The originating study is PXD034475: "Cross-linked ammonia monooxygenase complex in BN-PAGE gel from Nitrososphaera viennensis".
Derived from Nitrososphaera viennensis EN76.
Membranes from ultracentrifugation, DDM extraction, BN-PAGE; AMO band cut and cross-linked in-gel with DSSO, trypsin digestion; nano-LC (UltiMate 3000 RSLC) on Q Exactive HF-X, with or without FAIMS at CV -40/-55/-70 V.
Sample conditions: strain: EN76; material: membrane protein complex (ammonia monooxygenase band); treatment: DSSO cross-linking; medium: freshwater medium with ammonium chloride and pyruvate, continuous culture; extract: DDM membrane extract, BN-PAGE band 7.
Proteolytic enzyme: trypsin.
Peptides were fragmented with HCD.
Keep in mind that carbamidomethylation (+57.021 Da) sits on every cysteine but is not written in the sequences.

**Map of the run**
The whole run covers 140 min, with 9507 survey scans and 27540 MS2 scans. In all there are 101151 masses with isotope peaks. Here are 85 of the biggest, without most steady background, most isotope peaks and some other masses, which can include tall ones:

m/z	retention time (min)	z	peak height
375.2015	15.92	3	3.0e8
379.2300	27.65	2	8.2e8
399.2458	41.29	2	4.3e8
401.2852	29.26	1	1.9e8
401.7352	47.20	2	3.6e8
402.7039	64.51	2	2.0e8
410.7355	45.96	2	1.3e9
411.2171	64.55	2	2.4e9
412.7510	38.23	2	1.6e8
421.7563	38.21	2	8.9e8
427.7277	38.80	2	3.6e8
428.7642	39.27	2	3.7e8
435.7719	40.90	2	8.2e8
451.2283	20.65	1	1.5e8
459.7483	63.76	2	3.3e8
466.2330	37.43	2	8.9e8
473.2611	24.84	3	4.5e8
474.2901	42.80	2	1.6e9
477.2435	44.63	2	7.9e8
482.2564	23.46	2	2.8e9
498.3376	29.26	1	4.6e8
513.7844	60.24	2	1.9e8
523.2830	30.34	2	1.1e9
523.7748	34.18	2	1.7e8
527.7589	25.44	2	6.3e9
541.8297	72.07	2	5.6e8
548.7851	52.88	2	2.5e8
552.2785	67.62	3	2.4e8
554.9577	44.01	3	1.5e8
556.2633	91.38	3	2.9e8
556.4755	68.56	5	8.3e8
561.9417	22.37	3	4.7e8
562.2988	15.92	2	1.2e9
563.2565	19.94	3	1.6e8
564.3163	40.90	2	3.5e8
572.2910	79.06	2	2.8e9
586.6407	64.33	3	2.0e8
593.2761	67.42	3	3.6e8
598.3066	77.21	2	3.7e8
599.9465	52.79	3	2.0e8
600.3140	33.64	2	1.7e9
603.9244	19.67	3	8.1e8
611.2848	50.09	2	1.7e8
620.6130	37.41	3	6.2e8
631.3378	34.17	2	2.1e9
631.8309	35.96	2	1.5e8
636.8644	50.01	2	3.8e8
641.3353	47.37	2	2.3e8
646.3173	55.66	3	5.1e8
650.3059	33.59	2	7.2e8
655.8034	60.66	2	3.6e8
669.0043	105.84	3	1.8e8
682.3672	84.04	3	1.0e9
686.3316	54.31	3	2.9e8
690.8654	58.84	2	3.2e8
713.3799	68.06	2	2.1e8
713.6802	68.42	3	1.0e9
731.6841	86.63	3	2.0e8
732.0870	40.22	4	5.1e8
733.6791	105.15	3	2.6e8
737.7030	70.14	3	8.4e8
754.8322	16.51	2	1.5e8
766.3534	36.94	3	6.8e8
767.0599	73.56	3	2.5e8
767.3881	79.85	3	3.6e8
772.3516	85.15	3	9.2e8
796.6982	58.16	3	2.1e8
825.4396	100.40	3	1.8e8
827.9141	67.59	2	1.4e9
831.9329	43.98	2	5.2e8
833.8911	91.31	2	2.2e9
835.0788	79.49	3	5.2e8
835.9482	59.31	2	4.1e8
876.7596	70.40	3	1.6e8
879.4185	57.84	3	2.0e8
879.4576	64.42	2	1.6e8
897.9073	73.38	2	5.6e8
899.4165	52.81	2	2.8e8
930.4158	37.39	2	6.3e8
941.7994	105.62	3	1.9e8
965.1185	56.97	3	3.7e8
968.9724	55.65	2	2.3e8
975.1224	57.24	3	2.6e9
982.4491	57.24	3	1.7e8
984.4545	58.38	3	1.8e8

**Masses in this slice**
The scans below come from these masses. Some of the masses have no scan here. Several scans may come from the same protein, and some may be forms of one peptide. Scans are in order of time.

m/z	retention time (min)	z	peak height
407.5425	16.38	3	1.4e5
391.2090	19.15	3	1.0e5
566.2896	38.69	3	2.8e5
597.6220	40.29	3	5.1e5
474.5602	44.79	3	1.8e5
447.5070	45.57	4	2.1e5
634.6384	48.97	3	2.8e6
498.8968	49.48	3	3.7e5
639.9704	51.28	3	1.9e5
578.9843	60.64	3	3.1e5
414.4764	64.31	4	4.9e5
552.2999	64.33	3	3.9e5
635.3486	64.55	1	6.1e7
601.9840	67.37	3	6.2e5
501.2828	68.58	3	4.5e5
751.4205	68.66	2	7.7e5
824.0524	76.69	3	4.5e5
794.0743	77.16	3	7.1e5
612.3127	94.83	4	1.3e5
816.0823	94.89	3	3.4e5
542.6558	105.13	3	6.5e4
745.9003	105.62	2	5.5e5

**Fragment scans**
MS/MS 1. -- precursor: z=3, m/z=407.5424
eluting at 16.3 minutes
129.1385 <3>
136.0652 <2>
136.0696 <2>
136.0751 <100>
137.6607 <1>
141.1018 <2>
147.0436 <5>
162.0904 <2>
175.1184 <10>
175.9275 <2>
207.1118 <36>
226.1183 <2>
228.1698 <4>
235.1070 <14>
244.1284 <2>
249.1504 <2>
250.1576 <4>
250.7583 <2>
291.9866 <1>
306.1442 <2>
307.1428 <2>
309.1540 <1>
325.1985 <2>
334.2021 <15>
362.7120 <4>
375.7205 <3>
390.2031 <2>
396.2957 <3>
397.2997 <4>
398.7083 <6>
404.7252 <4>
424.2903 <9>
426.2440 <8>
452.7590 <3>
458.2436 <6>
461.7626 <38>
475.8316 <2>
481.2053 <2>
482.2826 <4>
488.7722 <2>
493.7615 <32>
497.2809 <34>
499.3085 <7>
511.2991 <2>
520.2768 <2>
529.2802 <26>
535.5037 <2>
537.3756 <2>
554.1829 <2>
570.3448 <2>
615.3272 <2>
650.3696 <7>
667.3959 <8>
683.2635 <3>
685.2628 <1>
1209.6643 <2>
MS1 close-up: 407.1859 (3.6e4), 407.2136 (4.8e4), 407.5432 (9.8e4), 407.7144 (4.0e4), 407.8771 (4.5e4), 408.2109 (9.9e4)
Fragment assignments:
mz,ion
136.0751,imm. Y
461.7626,y9-CH4SO 2+
207.1118,a2
497.2809,y10-CH4SO 2+
493.7615,y9 2+
529.2802,y10 2+
334.2021,y6 2+
235.1070,b2
175.1184,y1
667.3959,y6
426.2440,y8-CH4SO 2+
650.3696,y6-NH3
499.3085,y4
458.2436,y8 2+
250.1576,y4 2+
482.2826,y4-NH3
244.1284,internal AAT
226.1183,internal AAT-H2O
306.1442,b3
325.1985,internal PAR
520.2768,y10-H2O 2+
570.3448,y5
Candidate: YAATM(ox)PAPARR - very strong, 99%
Source protein: histidine kinase (NVIE_005590, A0A060HDF3)

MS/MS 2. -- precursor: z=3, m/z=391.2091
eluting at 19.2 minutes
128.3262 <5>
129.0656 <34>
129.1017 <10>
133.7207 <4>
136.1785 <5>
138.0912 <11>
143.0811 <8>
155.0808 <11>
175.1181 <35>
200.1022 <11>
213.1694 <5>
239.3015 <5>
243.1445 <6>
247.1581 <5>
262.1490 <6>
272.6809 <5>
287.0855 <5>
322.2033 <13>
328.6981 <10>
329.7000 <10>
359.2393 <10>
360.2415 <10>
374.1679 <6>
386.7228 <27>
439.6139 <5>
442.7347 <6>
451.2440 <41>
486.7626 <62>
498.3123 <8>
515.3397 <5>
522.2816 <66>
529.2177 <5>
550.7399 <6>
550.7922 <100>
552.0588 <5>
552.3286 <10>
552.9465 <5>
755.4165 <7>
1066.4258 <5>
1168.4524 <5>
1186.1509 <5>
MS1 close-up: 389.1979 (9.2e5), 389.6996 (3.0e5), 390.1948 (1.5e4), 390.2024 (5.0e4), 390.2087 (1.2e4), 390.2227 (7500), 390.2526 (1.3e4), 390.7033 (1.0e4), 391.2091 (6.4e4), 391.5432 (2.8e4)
Fragment assignments:
mz,ion
550.7922,y10 2+
522.2816,y9 2+
486.7626,y8 2+
451.2440,y7 2+
175.1181,y1
129.0656,b2
386.7228,y6 2+
322.2033,y5 2+
200.1022,b3
498.3123,y4-NH3
143.0811,internal AA
755.4165,y6-NH3
442.7347,y7-NH3 2+
515.3397,y4
529.2177,b6
Candidate: AGAAEEQALRR - very strong, 99%
Source protein: DZANK-type domain-containing protein (NVIE_026840, A0A060HU65)

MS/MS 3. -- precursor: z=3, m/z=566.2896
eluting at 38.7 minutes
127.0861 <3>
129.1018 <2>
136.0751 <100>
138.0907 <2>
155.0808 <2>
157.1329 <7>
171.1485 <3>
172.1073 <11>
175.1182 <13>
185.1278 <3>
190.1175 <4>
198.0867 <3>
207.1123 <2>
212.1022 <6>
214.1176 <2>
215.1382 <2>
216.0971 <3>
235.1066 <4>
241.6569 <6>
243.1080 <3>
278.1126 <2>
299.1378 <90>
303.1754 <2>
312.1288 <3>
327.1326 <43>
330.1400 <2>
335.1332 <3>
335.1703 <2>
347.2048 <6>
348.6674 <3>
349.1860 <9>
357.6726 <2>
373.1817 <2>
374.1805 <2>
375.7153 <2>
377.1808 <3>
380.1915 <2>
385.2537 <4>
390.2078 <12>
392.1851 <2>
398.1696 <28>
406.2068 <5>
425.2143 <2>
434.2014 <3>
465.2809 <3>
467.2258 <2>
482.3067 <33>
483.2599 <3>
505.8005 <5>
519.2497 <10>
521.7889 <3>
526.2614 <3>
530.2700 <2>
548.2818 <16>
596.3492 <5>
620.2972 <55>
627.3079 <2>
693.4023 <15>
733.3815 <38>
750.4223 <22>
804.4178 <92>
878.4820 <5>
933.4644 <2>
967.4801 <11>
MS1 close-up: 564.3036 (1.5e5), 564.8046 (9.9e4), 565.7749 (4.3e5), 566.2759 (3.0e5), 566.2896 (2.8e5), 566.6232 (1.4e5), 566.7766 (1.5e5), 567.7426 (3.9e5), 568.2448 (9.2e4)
Fragment assignments:
mz,ion
482.3067,y4
750.4223,y7
693.4023,y6
175.1182,y1
241.6569,y4 2+
347.2048,y6 2+
596.3492,y5
878.4820,y8
385.2537,y3
243.1080,b2
312.1288,b3-H2O
526.2614,b5-H2O
465.2809,y4-NH3
483.2599,y9 2+
627.3079,b6-H2O
375.7153,y7 2+
425.2143,b4-H2O
330.1400,b3
Candidate: QNSITTSSQGPNPPIR - very strong, 99%
Source protein: Uncharacterized protein (NVIE_028900, A0A060HUR1)

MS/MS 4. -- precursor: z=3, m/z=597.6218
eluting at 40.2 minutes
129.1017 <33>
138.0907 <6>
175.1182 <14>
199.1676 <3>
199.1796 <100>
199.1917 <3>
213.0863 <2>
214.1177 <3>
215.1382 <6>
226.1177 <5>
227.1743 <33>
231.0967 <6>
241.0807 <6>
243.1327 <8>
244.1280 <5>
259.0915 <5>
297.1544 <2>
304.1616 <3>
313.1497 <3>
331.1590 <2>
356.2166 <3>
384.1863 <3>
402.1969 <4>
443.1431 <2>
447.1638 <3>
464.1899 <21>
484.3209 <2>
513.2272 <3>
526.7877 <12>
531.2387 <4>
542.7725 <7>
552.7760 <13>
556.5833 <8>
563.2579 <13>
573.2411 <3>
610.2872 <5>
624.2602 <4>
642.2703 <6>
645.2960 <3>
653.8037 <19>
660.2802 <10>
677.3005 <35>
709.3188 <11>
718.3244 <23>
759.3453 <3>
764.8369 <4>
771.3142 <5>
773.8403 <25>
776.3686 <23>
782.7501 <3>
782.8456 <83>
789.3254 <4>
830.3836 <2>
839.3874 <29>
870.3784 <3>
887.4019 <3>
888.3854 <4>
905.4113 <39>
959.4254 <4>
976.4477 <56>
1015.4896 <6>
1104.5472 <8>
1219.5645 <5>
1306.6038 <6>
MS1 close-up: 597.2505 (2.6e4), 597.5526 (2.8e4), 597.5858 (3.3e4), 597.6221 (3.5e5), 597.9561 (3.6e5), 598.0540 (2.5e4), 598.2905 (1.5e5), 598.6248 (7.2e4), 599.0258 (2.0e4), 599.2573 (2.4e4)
Fragment assignments:
mz,ion
199.1796,a2
782.8456,y13 2+
976.4477,y8
905.4113,y7
677.3005,y5
227.1743,b2
839.3874,y14 2+
773.8403,y13-H2O 2+
776.3686,y6
718.3244,y12 2+
464.1899,y3
653.8037,y11 2+
175.1182,y1
563.2579,y4
552.7760,y9 2+
709.3188,y12-H2O 2+
660.2802,y5-NH3
243.1327,internal LE
1104.5472,y9
1306.6038,y11
1015.4896,b9
241.0807,internal EE-H2O
231.0967,internal EE-CO
215.1382,internal LE-CO
259.0915,internal EE
1219.5645,y10
610.2872,y10 2+
244.1280,internal DK
888.3854,y7-NH3
402.1969,internal SDKA
959.4254,y8-NH3
447.1638,y3-NH3
313.1497,internal SDK-H2O
645.2960,y11-NH3 2+
356.2166,b3
887.4019,y7-H2O
759.3453,y6-NH3
214.1177,internal VN
304.1616,y2
830.3836,y14-H2O 2+
331.1590,internal SDK
Candidate: LLEESDKAEVNVCER - very strong, 99%
Source protein: DNA-directed RNA polymerase subunit beta (rpoB, A0A060HG39)

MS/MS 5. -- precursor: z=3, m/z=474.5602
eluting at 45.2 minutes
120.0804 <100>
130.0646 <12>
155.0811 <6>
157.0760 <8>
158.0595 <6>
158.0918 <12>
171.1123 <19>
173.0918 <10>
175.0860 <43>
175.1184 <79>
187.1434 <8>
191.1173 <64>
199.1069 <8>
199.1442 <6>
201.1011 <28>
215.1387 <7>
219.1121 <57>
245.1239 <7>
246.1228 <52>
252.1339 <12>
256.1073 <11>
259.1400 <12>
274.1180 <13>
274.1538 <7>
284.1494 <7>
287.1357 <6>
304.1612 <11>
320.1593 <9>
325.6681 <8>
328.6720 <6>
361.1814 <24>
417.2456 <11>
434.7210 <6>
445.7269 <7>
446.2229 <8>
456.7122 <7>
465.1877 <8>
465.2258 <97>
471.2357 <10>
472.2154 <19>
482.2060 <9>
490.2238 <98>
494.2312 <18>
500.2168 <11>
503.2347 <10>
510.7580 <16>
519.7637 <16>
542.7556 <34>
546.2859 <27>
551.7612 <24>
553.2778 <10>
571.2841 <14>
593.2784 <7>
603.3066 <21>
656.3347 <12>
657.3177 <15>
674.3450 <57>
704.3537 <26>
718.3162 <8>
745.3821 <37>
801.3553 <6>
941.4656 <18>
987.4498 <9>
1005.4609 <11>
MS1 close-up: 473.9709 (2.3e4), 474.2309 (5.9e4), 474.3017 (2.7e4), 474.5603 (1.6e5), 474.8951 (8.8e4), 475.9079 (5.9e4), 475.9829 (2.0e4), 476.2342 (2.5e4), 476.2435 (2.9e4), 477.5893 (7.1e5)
Fragment assignments:
mz,ion
120.0804,imm. F
490.2238,y4
175.1184,y1
191.1173,a2
219.1121,b2
542.7556,y10-H2O 2+
201.1011,b2-H2O
704.3537,y6
551.7612,y10 2+
361.1814,y3
603.3066,y5
171.1123,internal TP-CO
472.2154,y4-H2O
941.4656,y9-CH4SO
494.2312,y9-H2O 2+
519.7637,y10-CH4SO 2+
571.2841,b6
158.0918,y1-NH3
252.1339,internal PPG
1005.4609,y9
500.2168,internal PPGM(ox)T
471.2357,y9-CH4SO 2+
503.2347,y9 2+
553.2778,b6-H2O
173.0918,internal AT
320.1593,b3
987.4498,y9-H2O
718.3162,b7
199.1069,internal TP
187.1434,internal TI-CO
215.1387,internal TI
593.2784,y11-H2O 2+
801.3553,b8-H2O
155.0811,internal PG
Candidate: FATPPGM(ox)TIEADR - very strong, 99%
Source protein: histidine kinase (NVIE_005590, A0A060HDF3)

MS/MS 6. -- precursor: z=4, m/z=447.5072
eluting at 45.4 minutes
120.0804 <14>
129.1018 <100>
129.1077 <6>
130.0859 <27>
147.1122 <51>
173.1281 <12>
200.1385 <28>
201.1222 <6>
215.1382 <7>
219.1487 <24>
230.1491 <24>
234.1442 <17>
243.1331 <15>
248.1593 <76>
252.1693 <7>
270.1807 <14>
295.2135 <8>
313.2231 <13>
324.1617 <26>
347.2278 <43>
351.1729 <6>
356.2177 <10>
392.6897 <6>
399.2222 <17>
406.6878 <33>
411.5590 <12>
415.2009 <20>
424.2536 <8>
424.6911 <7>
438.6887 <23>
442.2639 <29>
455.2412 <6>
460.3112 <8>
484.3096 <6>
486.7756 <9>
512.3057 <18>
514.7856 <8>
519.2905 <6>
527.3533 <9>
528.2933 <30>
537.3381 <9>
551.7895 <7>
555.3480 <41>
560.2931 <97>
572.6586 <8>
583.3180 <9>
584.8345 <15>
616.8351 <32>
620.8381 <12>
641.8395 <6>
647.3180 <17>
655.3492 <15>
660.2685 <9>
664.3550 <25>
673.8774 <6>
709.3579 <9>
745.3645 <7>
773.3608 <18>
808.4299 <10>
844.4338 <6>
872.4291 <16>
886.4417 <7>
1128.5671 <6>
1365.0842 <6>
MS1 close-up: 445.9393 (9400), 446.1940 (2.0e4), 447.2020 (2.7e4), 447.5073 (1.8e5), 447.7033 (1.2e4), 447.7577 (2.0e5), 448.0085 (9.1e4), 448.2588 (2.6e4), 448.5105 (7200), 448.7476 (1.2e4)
Fragment assignments:
mz,ion
129.1018,y1-H2O
560.2931,y10 2+
248.1593,y2
147.1122,y1
347.2278,y3
555.3480,b5
616.8351,y11 2+
528.2933,y10-CH4SO 2+
442.2639,b4
200.1385,b2
130.0859,y1-NH3
664.3550,b12 2+
230.1491,y2-H2O
584.8345,y11-CH4SO 2+
243.1331,internal LE
655.3492,b12-H2O 2+
313.2231,b3
620.8381,b11 2+
411.5590,y11 3+
173.1281,internal SI-CO
356.2177,internal LEL
486.7756,y9 2+
527.3533,a5
537.3381,b5-H2O
583.3180,b10-H2O 2+
424.2536,b4-H2O
572.6586,y15 3+
295.2135,b3-H2O
460.3112,y4
215.1382,internal LE-CO
484.3096,internal KLEL
201.1222,internal SI
Candidate: AKLELIM(ox)RPDGSIVTK - very strong, 99%
Source protein: DNA-directed RNA polymerase subunit beta (rpoB, A0A060HG39)

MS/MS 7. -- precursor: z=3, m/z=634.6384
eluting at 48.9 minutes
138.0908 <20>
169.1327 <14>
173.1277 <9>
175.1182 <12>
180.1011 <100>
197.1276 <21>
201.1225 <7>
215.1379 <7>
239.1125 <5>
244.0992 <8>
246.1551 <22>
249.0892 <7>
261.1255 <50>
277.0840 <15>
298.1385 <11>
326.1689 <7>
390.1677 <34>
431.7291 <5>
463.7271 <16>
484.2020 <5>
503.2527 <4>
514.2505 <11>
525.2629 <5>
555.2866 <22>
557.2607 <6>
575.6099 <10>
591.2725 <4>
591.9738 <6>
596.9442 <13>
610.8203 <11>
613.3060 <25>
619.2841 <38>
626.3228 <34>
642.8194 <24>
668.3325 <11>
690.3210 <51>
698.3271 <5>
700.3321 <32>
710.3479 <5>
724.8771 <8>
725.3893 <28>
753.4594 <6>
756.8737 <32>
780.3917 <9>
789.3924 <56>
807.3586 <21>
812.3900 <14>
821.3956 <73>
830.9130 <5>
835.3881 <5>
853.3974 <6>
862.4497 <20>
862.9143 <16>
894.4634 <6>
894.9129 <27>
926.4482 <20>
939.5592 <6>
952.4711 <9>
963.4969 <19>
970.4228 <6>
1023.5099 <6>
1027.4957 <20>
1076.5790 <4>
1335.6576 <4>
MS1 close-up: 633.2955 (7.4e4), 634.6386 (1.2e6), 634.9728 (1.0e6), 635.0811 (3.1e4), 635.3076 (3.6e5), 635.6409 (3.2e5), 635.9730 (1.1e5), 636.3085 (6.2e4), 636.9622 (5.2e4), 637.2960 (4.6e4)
Fragment assignments:
mz,ion
821.3956,y15 2+
789.3924,y7
690.3210,y6
261.1255,b2
619.2841,y5
626.3228,y6-CH4SO
390.1677,b3
700.3321,y13 2+
756.8737,y14 2+
725.3893,y7-CH4SO
894.9129,y16 2+
613.3060,prec-CH4SO 3+
642.8194,y12 2+
246.1551,y2
555.2866,y5-CH4SO
197.1276,b2-CH4SO
862.4497,y8-CH4SO
926.4482,y8
1027.4957,y9
963.4969,y9-CH4SO
862.9143,y16-CH4SO 2+
463.7271,y8 2+
277.0840,internal M(ox)E
812.3900,y15-H2O 2+
596.9442,y16 3+
175.1182,y1
610.8203,y12-CH4SO 2+
668.3325,y13-CH4SO 2+
514.2505,y9 2+
173.1277,internal SI-CO
724.8771,y14-CH4SO 2+
215.1379,internal IT
326.1689,b3-CH4SO
201.1225,internal SI
249.0892,internal M(ox)E-CO
557.2607,b10 2+
239.1125,internal TH
431.7291,y8-CH4SO 2+
1076.5790,y10-CH4SO
503.2527,b4
1335.6576,y13-CH4SO
Candidate: IM(ox)ELDGSITHVAPM(ox)EAR - very strong, 99%
Source protein: DNA-directed RNA polymerase subunit beta (rpoB, A0A060HG39)

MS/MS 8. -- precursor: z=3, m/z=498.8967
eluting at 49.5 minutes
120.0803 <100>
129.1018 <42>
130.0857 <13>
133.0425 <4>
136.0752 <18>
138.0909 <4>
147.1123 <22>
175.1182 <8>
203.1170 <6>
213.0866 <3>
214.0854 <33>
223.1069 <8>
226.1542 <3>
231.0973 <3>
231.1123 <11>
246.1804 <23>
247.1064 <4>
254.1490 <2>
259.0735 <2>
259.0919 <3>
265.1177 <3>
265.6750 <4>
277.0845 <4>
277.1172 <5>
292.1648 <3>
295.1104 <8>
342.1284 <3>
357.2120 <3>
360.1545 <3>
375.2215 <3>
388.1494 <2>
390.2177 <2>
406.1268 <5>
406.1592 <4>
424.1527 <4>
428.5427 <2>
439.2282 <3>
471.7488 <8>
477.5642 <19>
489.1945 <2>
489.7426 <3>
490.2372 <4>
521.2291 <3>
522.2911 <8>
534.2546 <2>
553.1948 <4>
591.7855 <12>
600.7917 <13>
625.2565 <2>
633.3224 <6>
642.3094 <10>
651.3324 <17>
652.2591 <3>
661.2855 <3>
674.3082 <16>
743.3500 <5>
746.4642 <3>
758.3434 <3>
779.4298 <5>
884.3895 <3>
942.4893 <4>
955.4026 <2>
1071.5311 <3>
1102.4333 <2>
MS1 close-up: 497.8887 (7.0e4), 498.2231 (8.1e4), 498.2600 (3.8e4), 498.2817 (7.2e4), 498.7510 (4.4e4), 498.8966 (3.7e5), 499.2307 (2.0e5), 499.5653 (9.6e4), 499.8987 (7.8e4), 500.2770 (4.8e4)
Fragment assignments:
mz,ion
120.0803,imm. F
129.1018,y1-H2O
246.1804,y2
147.1123,y1
477.5642,prec-CH4SO 3+
136.0752,imm. Y
651.3324,y5
674.3082,y10 2+
130.0857,y1-NH3
600.7917,y9 2+
591.7855,y9-H2O 2+
231.1123,b2-CH4SO
642.3094,y10-CH4SO 2+
295.1104,b2
522.2911,y4
471.7488,y7 2+
633.3224,y5-H2O
277.1172,internal EF
779.4298,y6
406.1268,internal M(ox)EE
942.4893,y7
277.0845,internal M(ox)E
553.1948,b4
424.1527,b3
406.1592,internal EFE
292.1648,internal YK
652.2591,b5-CH4SO
1071.5311,y8
357.2120,y3-H2O
360.1545,b3-CH4SO
231.0973,internal EE-CO
375.2215,y3
259.0919,internal EE
625.2565,b9 2+
489.1945,b4-CH4SO
259.0735,internal M(ox)E-H2O
390.2177,y6 2+
388.1494,internal EFE-H2O
534.2546,internal KEFE
Candidate: FM(ox)EEYKEFEVK - very strong, 99%
Source protein: DNA-directed RNA polymerase subunit beta (rpoB, A0A060HG39)

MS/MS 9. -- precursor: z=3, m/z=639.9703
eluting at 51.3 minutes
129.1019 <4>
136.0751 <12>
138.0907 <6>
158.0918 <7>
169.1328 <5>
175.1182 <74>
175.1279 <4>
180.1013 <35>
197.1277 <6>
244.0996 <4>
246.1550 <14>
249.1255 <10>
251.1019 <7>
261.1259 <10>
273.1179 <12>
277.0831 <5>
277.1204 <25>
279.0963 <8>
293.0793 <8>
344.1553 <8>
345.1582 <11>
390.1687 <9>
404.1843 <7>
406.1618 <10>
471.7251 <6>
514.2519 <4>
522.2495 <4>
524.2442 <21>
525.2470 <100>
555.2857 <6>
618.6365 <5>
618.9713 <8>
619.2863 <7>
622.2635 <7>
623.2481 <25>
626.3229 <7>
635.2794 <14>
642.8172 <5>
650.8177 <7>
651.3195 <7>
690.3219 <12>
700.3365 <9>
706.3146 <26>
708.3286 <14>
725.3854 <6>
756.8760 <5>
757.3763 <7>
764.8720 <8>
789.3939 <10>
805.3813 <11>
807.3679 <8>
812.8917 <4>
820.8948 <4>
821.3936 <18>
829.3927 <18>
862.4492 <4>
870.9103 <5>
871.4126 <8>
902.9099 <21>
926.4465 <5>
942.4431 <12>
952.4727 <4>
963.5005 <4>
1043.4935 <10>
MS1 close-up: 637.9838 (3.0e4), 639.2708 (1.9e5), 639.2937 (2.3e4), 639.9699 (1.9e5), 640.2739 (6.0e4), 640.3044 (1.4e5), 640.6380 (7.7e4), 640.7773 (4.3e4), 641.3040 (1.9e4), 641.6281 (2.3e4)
Compared with scan 7, the neutral mass is about 16.00 Da heavier. The peaks in common include that scan's b2, b3, y1 and y2. Moved by the same mass, divided by the ion's charge: scan 7's y5 to 635.2794, y6 to 706.3146, y7 to 805.3813, y8 to 942.4431, y8 2+ to 471.7251.
Fragment assignments:
mz,ion
175.1182,y1
706.3146,y6
902.9099,y16 2+
829.3927,y15 2+
246.1550,y2
635.2794,y5
708.3286,y13 2+
942.4431,y8
805.3813,y7
1043.4935,y9
261.1259,b2
390.1687,b3
871.4126,y16-CH4SO 2+ isotope
764.8720,y14 2+
618.9713,prec-CH4SO 3+ isotope
651.3195,y12 2+ isotope
650.8177,y12 2+
158.0918,y1-NH3
471.7251,y8 2+
197.1277,b2-CH4SO
618.6365,prec-CH4SO 3+
870.9103,y16-CH4SO 2+
522.2495,y9 2+
Candidate: IM(ox)ELDGSITHVAPM(diox)EAR - strong, 85%; or something unlisted - very weak, 15%
Source protein: DNA-directed RNA polymerase subunit beta (rpoB, A0A060HG39)

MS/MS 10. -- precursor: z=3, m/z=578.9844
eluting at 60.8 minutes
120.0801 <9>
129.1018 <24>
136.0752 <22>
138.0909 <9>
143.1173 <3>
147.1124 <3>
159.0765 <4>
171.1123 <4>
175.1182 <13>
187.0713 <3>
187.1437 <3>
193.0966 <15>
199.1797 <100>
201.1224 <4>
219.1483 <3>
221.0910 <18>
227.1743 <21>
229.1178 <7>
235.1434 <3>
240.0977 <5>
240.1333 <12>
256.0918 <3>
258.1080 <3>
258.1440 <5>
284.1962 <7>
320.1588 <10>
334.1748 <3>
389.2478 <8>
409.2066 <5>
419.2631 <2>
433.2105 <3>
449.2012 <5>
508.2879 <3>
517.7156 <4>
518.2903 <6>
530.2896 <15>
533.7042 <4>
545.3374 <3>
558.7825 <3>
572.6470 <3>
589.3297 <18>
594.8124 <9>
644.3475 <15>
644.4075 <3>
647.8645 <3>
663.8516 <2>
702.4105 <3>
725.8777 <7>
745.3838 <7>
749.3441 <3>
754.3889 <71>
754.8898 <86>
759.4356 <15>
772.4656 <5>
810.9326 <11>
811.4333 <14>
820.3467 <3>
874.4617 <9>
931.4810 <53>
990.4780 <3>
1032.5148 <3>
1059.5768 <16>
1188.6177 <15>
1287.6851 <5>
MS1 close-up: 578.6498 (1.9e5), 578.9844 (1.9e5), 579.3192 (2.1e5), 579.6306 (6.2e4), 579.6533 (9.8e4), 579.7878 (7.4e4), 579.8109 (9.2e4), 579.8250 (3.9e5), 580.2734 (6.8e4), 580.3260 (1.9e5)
Fragment assignments:
mz,ion
199.1797,a2
754.8898,y14 2+ isotope
754.3889,y14 2+
931.4810,y9
136.0752,imm. Y
227.1743,b2
589.3297,y5
221.0910,internal GY
1059.5768,y10
759.4356,y7
1188.6177,y11
644.3475,y12 2+
193.0966,internal GY-CO
530.2896,y10 2+
811.4333,y15 2+ isotope
175.1182,y1
240.1333,internal EK-H2O
810.9326,y15 2+
320.1588,internal GYV
874.4617,y8
594.8124,y11 2+
389.2478,y3
229.1178,internal VE
284.1962,b3
725.8777,y13 2+
745.3838,y14-H2O 2+
518.2903,y4
1287.6851,y12
258.1440,internal EK
449.2012,internal GYVE
171.1123,internal IG
201.1224,internal VE-CO
702.4105,y6
143.1173,internal IG-CO
572.6470,prec-H2O 3+
334.1748,internal IGY
Candidate: LIGYVEKGDGLAETLR as its M+1 isotope - very strong, 99%
Source protein: DNA-directed RNA polymerase subunit beta (rpoB, A0A060HG39)

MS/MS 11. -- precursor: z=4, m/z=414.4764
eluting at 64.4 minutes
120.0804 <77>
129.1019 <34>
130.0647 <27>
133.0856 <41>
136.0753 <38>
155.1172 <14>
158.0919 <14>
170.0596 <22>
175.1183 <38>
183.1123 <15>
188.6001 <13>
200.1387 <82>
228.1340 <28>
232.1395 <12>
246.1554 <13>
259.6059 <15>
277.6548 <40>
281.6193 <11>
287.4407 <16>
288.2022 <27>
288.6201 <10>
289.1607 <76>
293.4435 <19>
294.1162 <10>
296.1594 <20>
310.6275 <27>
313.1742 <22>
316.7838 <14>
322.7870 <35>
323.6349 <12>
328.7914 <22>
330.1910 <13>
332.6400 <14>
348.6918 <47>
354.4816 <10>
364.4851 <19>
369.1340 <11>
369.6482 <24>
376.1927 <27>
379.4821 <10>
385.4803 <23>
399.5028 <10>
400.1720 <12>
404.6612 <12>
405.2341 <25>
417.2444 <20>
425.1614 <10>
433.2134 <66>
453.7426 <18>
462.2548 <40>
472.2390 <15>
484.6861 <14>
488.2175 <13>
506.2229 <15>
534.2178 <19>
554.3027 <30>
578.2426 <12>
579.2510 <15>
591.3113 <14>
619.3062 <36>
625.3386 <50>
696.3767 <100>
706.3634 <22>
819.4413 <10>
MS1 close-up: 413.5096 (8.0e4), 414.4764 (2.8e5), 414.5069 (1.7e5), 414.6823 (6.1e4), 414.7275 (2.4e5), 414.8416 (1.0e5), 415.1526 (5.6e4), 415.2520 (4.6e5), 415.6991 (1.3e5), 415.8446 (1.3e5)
Fragment assignments:
mz,ion
696.3767,y6
120.0804,imm. F
625.3386,y5
348.6918,y6 2+
277.6548,y4 2+
462.2548,y8 2+
175.1183,y1
619.3062,b5
554.3027,y4
288.2022,y2
405.2341,y7 2+
313.1742,y5 2+
417.2444,y3
453.7426,y8-NH3 2+
472.2390,b4
506.2229,internal KDDF
158.0919,y1-NH3
591.3113,a5
Candidate: IKDDFINIAAHELR - very strong, 99%
Source protein: histidine kinase (NVIE_005590, A0A060HDF3)

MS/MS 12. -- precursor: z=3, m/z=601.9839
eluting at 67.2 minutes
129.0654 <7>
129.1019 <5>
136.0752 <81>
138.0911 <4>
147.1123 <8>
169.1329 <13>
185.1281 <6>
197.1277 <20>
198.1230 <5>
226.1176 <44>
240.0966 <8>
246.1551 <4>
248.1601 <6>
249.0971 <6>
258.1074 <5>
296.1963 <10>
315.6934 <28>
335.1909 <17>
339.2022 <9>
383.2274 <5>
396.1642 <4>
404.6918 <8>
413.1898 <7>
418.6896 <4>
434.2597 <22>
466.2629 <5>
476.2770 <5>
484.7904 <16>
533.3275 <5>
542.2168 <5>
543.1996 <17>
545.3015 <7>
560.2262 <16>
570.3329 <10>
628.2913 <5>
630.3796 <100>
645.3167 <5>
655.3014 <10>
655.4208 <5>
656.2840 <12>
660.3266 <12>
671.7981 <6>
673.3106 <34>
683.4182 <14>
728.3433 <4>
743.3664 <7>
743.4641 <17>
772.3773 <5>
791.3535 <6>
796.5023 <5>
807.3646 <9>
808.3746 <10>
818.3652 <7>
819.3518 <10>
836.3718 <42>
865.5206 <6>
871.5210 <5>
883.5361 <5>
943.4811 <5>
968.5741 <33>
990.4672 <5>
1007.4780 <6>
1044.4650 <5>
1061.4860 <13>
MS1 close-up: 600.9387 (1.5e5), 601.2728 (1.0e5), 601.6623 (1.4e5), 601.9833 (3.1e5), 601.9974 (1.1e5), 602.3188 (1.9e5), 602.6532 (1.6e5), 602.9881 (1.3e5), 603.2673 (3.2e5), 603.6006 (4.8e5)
Fragment assignments:
mz,ion
630.3796,y6
136.0752,imm. Y
226.1176,internal PQ
836.3718,b6
673.3106,b5
968.5741,y9
315.6934,y6 2+
434.2597,y4
197.1277,internal PV
743.4641,y7
335.1909,y3
543.1996,b4-NH3
484.7904,y9 2+
560.2262,b4
169.1329,internal PV-CO
1061.4860,b8
656.2840,b5-NH3
819.3518,b6-NH3
655.3014,b5-H2O
296.1963,internal PVV
808.3746,a6
339.2022,internal PQI
147.1123,y1
413.1898,b3
818.3652,b6-H2O
249.0971,b2-NH3
248.1601,y2
383.2274,internal PVVS
198.1230,internal PQ-CO
1044.4650,b8-NH3
129.1019,y1-H2O
871.5210,y8
645.3167,a5
772.3773,b6-CH4SO
533.3275,y5
542.2168,b4-H2O
476.2770,y9-NH3 2+
396.1642,b3-NH3
418.6896,b6 2+
Candidate: QHFM(ox)LYPQIPVVSTK - very strong, 99%
Source protein: DNA-directed RNA polymerase subunit beta (rpoB, A0A060HG39)

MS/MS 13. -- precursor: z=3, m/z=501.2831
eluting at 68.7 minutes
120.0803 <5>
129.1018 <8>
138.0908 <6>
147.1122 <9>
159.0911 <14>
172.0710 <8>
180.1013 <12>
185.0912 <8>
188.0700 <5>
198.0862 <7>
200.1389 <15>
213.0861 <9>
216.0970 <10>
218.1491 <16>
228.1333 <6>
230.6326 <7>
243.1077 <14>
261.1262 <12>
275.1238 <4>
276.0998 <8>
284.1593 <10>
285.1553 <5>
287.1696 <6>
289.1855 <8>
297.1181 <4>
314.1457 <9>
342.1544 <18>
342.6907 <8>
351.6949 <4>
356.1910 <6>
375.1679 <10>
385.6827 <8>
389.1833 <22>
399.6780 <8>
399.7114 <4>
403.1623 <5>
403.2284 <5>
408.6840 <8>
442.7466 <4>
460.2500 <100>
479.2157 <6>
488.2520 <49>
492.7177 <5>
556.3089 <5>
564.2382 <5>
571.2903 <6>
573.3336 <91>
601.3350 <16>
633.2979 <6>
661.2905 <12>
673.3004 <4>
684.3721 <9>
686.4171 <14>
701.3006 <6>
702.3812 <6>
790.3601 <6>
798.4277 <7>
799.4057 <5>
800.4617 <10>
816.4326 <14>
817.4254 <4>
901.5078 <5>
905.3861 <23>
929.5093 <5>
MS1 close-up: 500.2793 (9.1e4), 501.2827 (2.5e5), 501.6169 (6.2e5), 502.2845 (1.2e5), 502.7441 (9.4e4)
Fragment assignments:
mz,ion
460.2500,y5
573.3336,y6
488.2520,b4
389.1833,b3
601.3350,b5
218.1491,y2
200.1389,y2-H2O
686.4171,y7
816.4326,b7
243.1077,internal GNA
261.1262,b2
375.1679,internal M(ox)QV
216.0970,internal TN
800.4617,y8
147.1122,y1
684.3721,b6-H2O
314.1457,internal GNAA
129.1018,y1-H2O
289.1855,y3
276.0998,internal M(ox)Q
172.0710,internal GN
198.0862,internal TN-H2O
287.1696,y6 2+
228.1333,internal QV
356.1910,internal IGNA
702.3812,b6
403.2284,y4
285.1553,internal IGN
799.4057,b7-NH3
901.5078,y9
556.3089,y6-NH3
929.5093,b8
442.7466,y9-NH3 2+
Candidate: IM(ox)QVLTNIIGNAAK - very strong, 99%
Source protein: histidine kinase (NVIE_005590, A0A060HDF3)

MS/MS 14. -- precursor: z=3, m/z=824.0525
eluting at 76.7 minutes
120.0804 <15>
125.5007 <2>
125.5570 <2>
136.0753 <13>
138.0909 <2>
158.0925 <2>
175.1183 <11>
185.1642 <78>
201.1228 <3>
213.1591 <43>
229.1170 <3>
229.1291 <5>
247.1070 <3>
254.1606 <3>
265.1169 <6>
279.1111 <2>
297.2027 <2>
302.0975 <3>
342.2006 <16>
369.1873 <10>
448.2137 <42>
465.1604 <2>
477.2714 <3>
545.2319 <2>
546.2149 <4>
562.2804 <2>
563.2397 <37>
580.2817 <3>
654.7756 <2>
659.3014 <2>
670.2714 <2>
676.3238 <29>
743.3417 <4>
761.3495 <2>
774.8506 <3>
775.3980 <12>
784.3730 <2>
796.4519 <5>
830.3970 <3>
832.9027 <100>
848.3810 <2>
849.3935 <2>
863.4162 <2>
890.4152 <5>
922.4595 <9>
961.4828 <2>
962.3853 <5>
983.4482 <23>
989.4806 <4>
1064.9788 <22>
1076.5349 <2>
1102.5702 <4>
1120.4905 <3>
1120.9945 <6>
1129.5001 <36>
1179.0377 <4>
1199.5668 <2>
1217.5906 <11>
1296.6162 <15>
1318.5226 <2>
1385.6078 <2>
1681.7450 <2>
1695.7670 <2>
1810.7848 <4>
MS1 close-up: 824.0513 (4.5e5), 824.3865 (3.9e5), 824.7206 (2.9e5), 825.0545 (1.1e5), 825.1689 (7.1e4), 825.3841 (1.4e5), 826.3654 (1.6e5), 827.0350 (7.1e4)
Fragment assignments:
mz,ion
832.9027,y15 2+
185.1642,a2
213.1591,b2
448.2137,y4
563.2397,y5
1129.5001,y20 2+
676.3238,y6
983.4482,y18 2+
1064.9788,y19 2+
342.2006,b3
1296.6162,y12
120.0804,imm. F
136.0753,imm. Y
775.3980,y7
175.1183,y1
369.1873,internal DPR
922.4595,y8
1120.9945,y20-NH3 2+
890.4152,y16 2+
1179.0377,y21 2+
546.2149,y5-NH3
229.1170,internal VE
201.1228,internal VE-CO
580.2817,internal PRDPGG
254.1606,internal PR
774.8506,b14 2+
1120.4905,y20-H2O 2+
302.0975,internal GED
659.3014,y6-NH3
545.2319,y5-H2O
465.1604,internal YGED
1199.5668,y11
1695.7670,b15
784.3730,y14 2+
158.0925,y1-NH3
562.2804,b5
848.3810,b15 2+
Candidate: LVEYGEDPRDPGGYFVIN(deam)GSER - very strong, 99%
Source protein: DNA-directed RNA polymerase subunit beta (rpoB, A0A060HG39)

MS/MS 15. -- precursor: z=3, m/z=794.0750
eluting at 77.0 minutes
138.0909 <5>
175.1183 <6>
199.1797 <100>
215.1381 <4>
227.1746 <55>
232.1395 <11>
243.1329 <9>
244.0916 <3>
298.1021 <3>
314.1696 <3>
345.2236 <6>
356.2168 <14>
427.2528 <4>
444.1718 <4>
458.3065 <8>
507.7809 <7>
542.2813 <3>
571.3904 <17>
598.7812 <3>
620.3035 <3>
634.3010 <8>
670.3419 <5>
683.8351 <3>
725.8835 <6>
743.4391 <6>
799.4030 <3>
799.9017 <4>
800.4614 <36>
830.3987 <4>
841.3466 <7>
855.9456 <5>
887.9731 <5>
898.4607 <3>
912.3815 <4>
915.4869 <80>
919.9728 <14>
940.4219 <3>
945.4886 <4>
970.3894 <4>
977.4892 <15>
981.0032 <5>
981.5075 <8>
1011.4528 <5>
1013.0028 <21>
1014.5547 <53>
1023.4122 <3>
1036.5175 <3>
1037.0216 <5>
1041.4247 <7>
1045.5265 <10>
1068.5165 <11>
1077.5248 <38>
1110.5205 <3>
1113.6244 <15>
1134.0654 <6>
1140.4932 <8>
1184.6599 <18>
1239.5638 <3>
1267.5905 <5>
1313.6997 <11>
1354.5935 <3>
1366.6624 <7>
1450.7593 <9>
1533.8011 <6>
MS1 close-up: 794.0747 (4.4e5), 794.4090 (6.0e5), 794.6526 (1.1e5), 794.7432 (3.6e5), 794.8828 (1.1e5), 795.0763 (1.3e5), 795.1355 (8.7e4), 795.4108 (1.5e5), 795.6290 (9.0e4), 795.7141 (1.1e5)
Fragment assignments:
mz,ion
199.1797,a2
915.4869,y9
227.1746,b2
1014.5547,y10
1077.5248,y21 2+
800.4614,y8
1013.0028,y20 2+
1184.6599,y12
571.3904,y5
977.4892,y19 2+
1113.6244,y11
356.2168,b3
919.9728,y18 2+
1068.5165,y21-H2O 2+
232.1395,y2
1313.6997,y13
1045.5265,y21-CH4SO 2+
243.1329,internal LE
1450.7593,y14
981.5075,y20-CH4SO 2+ isotope
634.3010,b12 2+
458.3065,y4
507.7809,y10 2+
1366.6624,b13
725.8835,y14 2+
1134.0654,y22 2+
345.2236,y3
743.4391,y7
1533.8011,y15-CH4SO
175.1183,y1
981.0032,y20-CH4SO 2+
887.9731,y18-CH4SO 2+
670.3419,b7
1267.5905,b12
855.9456,y16 2+
215.1381,internal LE-CO
427.2528,b4
799.9017,y15 2+ isotope
945.4886,y19-CH4SO 2+
314.1696,internal LEA
598.7812,b11 2+
799.4030,y15 2+
542.2813,b5
898.4607,y9-NH3
244.0916,internal ADG
683.8351,b13 2+
Candidate: LLEADGAIM(ox)HEAVVN(deam)GGDILIGR - very strong, 99%
Source protein: DNA-directed RNA polymerase subunit beta (rpoB, A0A060HG39)

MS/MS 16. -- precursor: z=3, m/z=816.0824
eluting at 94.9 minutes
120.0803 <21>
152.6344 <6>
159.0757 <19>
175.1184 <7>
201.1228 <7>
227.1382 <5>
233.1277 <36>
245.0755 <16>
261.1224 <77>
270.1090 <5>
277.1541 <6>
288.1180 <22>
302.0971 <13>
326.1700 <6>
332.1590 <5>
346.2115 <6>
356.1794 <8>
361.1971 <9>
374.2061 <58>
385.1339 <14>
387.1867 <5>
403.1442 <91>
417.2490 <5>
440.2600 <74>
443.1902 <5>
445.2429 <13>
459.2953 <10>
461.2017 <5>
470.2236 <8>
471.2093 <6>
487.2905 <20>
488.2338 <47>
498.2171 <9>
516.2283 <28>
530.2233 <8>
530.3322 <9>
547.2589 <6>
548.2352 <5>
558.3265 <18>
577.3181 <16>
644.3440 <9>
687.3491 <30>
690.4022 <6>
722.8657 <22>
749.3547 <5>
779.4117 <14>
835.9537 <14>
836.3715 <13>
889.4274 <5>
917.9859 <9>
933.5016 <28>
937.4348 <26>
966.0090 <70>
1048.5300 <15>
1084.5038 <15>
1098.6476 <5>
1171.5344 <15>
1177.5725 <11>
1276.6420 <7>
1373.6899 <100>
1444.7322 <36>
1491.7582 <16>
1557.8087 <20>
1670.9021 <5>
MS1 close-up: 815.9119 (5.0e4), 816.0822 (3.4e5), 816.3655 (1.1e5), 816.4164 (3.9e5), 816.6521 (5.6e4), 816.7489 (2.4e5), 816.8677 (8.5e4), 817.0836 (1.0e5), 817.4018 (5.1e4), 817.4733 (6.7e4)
Fragment assignments:
mz,ion
1373.6899,y12
403.1442,b4
261.1224,internal PY
440.2600,y4
966.0090,y17 2+
374.2061,internal IPY
488.2338,a5
233.1277,internal PY-CO
1444.7322,y13
687.3491,y12 2+
933.5016,y8
516.2283,b5
722.8657,y13 2+
288.1180,b3
1557.8087,y14
487.2905,internal IPYI
159.0757,b2
558.3265,internal PYIIA
577.3181,y5
245.0755,internal ED
1048.5300,y9
779.4117,y14 2+
385.1339,b4-H2O
835.9537,y15 2+
302.0971,internal GED
1177.5725,y10
498.2171,b5-H2O
1276.6420,y11
175.1184,y1
277.1541,internal YI
690.4022,y6
326.1700,internal DIP
270.1090,b3-H2O
1670.9021,y15
889.4274,b8
Candidate: TGEDIPYIIAPVEDGWLHPPAR - very strong, 99%
Source protein: Uncharacterized protein (NVIE_028900, A0A060HUR1)

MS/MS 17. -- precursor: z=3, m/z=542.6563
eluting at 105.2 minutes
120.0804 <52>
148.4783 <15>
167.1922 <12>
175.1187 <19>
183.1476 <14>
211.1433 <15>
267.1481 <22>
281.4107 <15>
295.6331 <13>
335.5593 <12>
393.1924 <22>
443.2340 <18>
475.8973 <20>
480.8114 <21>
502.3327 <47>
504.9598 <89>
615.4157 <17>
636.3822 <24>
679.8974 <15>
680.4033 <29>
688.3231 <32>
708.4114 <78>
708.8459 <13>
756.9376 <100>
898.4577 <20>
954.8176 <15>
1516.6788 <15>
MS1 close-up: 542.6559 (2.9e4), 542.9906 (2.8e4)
Fragment assignments:
mz,ion
756.9376,y14 2+
504.9598,y14 3+
708.4114,y13 2+
502.3327,y4
688.3231,b7
636.3822,y11 2+
898.4577,b9
175.1187,y1
615.4157,y5
679.8974,y12 2+
211.1433,b2
183.1476,a2
Candidate: IPGSPVDIPLITLIR, carrying a sodium ion in place of a proton (+21.982 Da) at an undetermined site - strong, 90%
Source protein: DNA-directed RNA polymerase subunit beta (rpoB, A0A060HG39)

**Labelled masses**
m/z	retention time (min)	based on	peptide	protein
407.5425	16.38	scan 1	YAATM(ox)PAPARR	histidine kinase (A0A060HDF3)
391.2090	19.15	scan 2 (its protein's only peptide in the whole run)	AGAAEEQALRR	DZANK-type domain-containing protein (A0A060HU65) (rests on one peptide)
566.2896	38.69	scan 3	QNSITTSSQGPNPPIR	Uncharacterized protein (A0A060HUR1)
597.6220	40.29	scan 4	LLEESDKAEVNVCER	rpoB
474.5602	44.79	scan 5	FATPPGM(ox)TIEADR	histidine kinase (A0A060HDF3)
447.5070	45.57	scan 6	AKLELIM(ox)RPDGSIVTK	rpoB
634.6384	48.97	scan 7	IM(ox)ELDGSITHVAPM(ox)EAR	rpoB
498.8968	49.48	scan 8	FM(ox)EEYKEFEVK	rpoB
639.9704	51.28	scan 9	IM(ox)ELDGSITHVAPM(diox)EAR	rpoB
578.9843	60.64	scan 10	LIGYVEKGDGLAETLR as its M+1 isotope	rpoB
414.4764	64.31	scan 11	IKDDFINIAAHELR	histidine kinase (A0A060HDF3)
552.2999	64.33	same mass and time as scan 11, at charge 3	IKDDFINIAAHELR	histidine kinase (A0A060HDF3)
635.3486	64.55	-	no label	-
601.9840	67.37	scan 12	QHFM(ox)LYPQIPVVSTK	rpoB
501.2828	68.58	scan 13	IM(ox)QVLTNIIGNAAK	histidine kinase (A0A060HDF3)
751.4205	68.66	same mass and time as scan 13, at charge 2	IM(ox)QVLTNIIGNAAK	histidine kinase (A0A060HDF3)
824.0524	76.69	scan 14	LVEYGEDPRDPGGYFVIN(deam)GSER	rpoB
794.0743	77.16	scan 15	LLEADGAIM(ox)HEAVVN(deam)GGDILIGR	rpoB
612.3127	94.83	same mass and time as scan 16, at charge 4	TGEDIPYIIAPVEDGWLHPPAR	Uncharacterized protein (A0A060HUR1)
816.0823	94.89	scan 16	TGEDIPYIIAPVEDGWLHPPAR	Uncharacterized protein (A0A060HUR1)
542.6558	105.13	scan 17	IPGSPVDIPLITLIR + a sodium ion in place of a proton (+21.982 Da) (site open)	rpoB
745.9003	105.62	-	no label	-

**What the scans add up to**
- Scans 1, 5, 11 and 13: 4 peptides of histidine kinase (NVIE_005590, A0A060HDF3). These scans cover residues 175-185, 335-348, 433-445 and 448-461 of its 566 residues.
- Scans 3 and 16: 2 peptides of Uncharacterized protein (NVIE_028900, A0A060HUR1). These scans cover residues 69-84 and 266-287 of its 329 residues.
- Scans 4, 6, 7, 8, 9, 10, 12, 14, 15 and 17: 9 peptides of DNA-directed RNA polymerase subunit beta (rpoB, A0A060HG39). These scans cover residues 38-54, 106-127, 166-196, 485-500, 655-669, 756-778, 784-794 and 1015-1029 of its 1085 residues.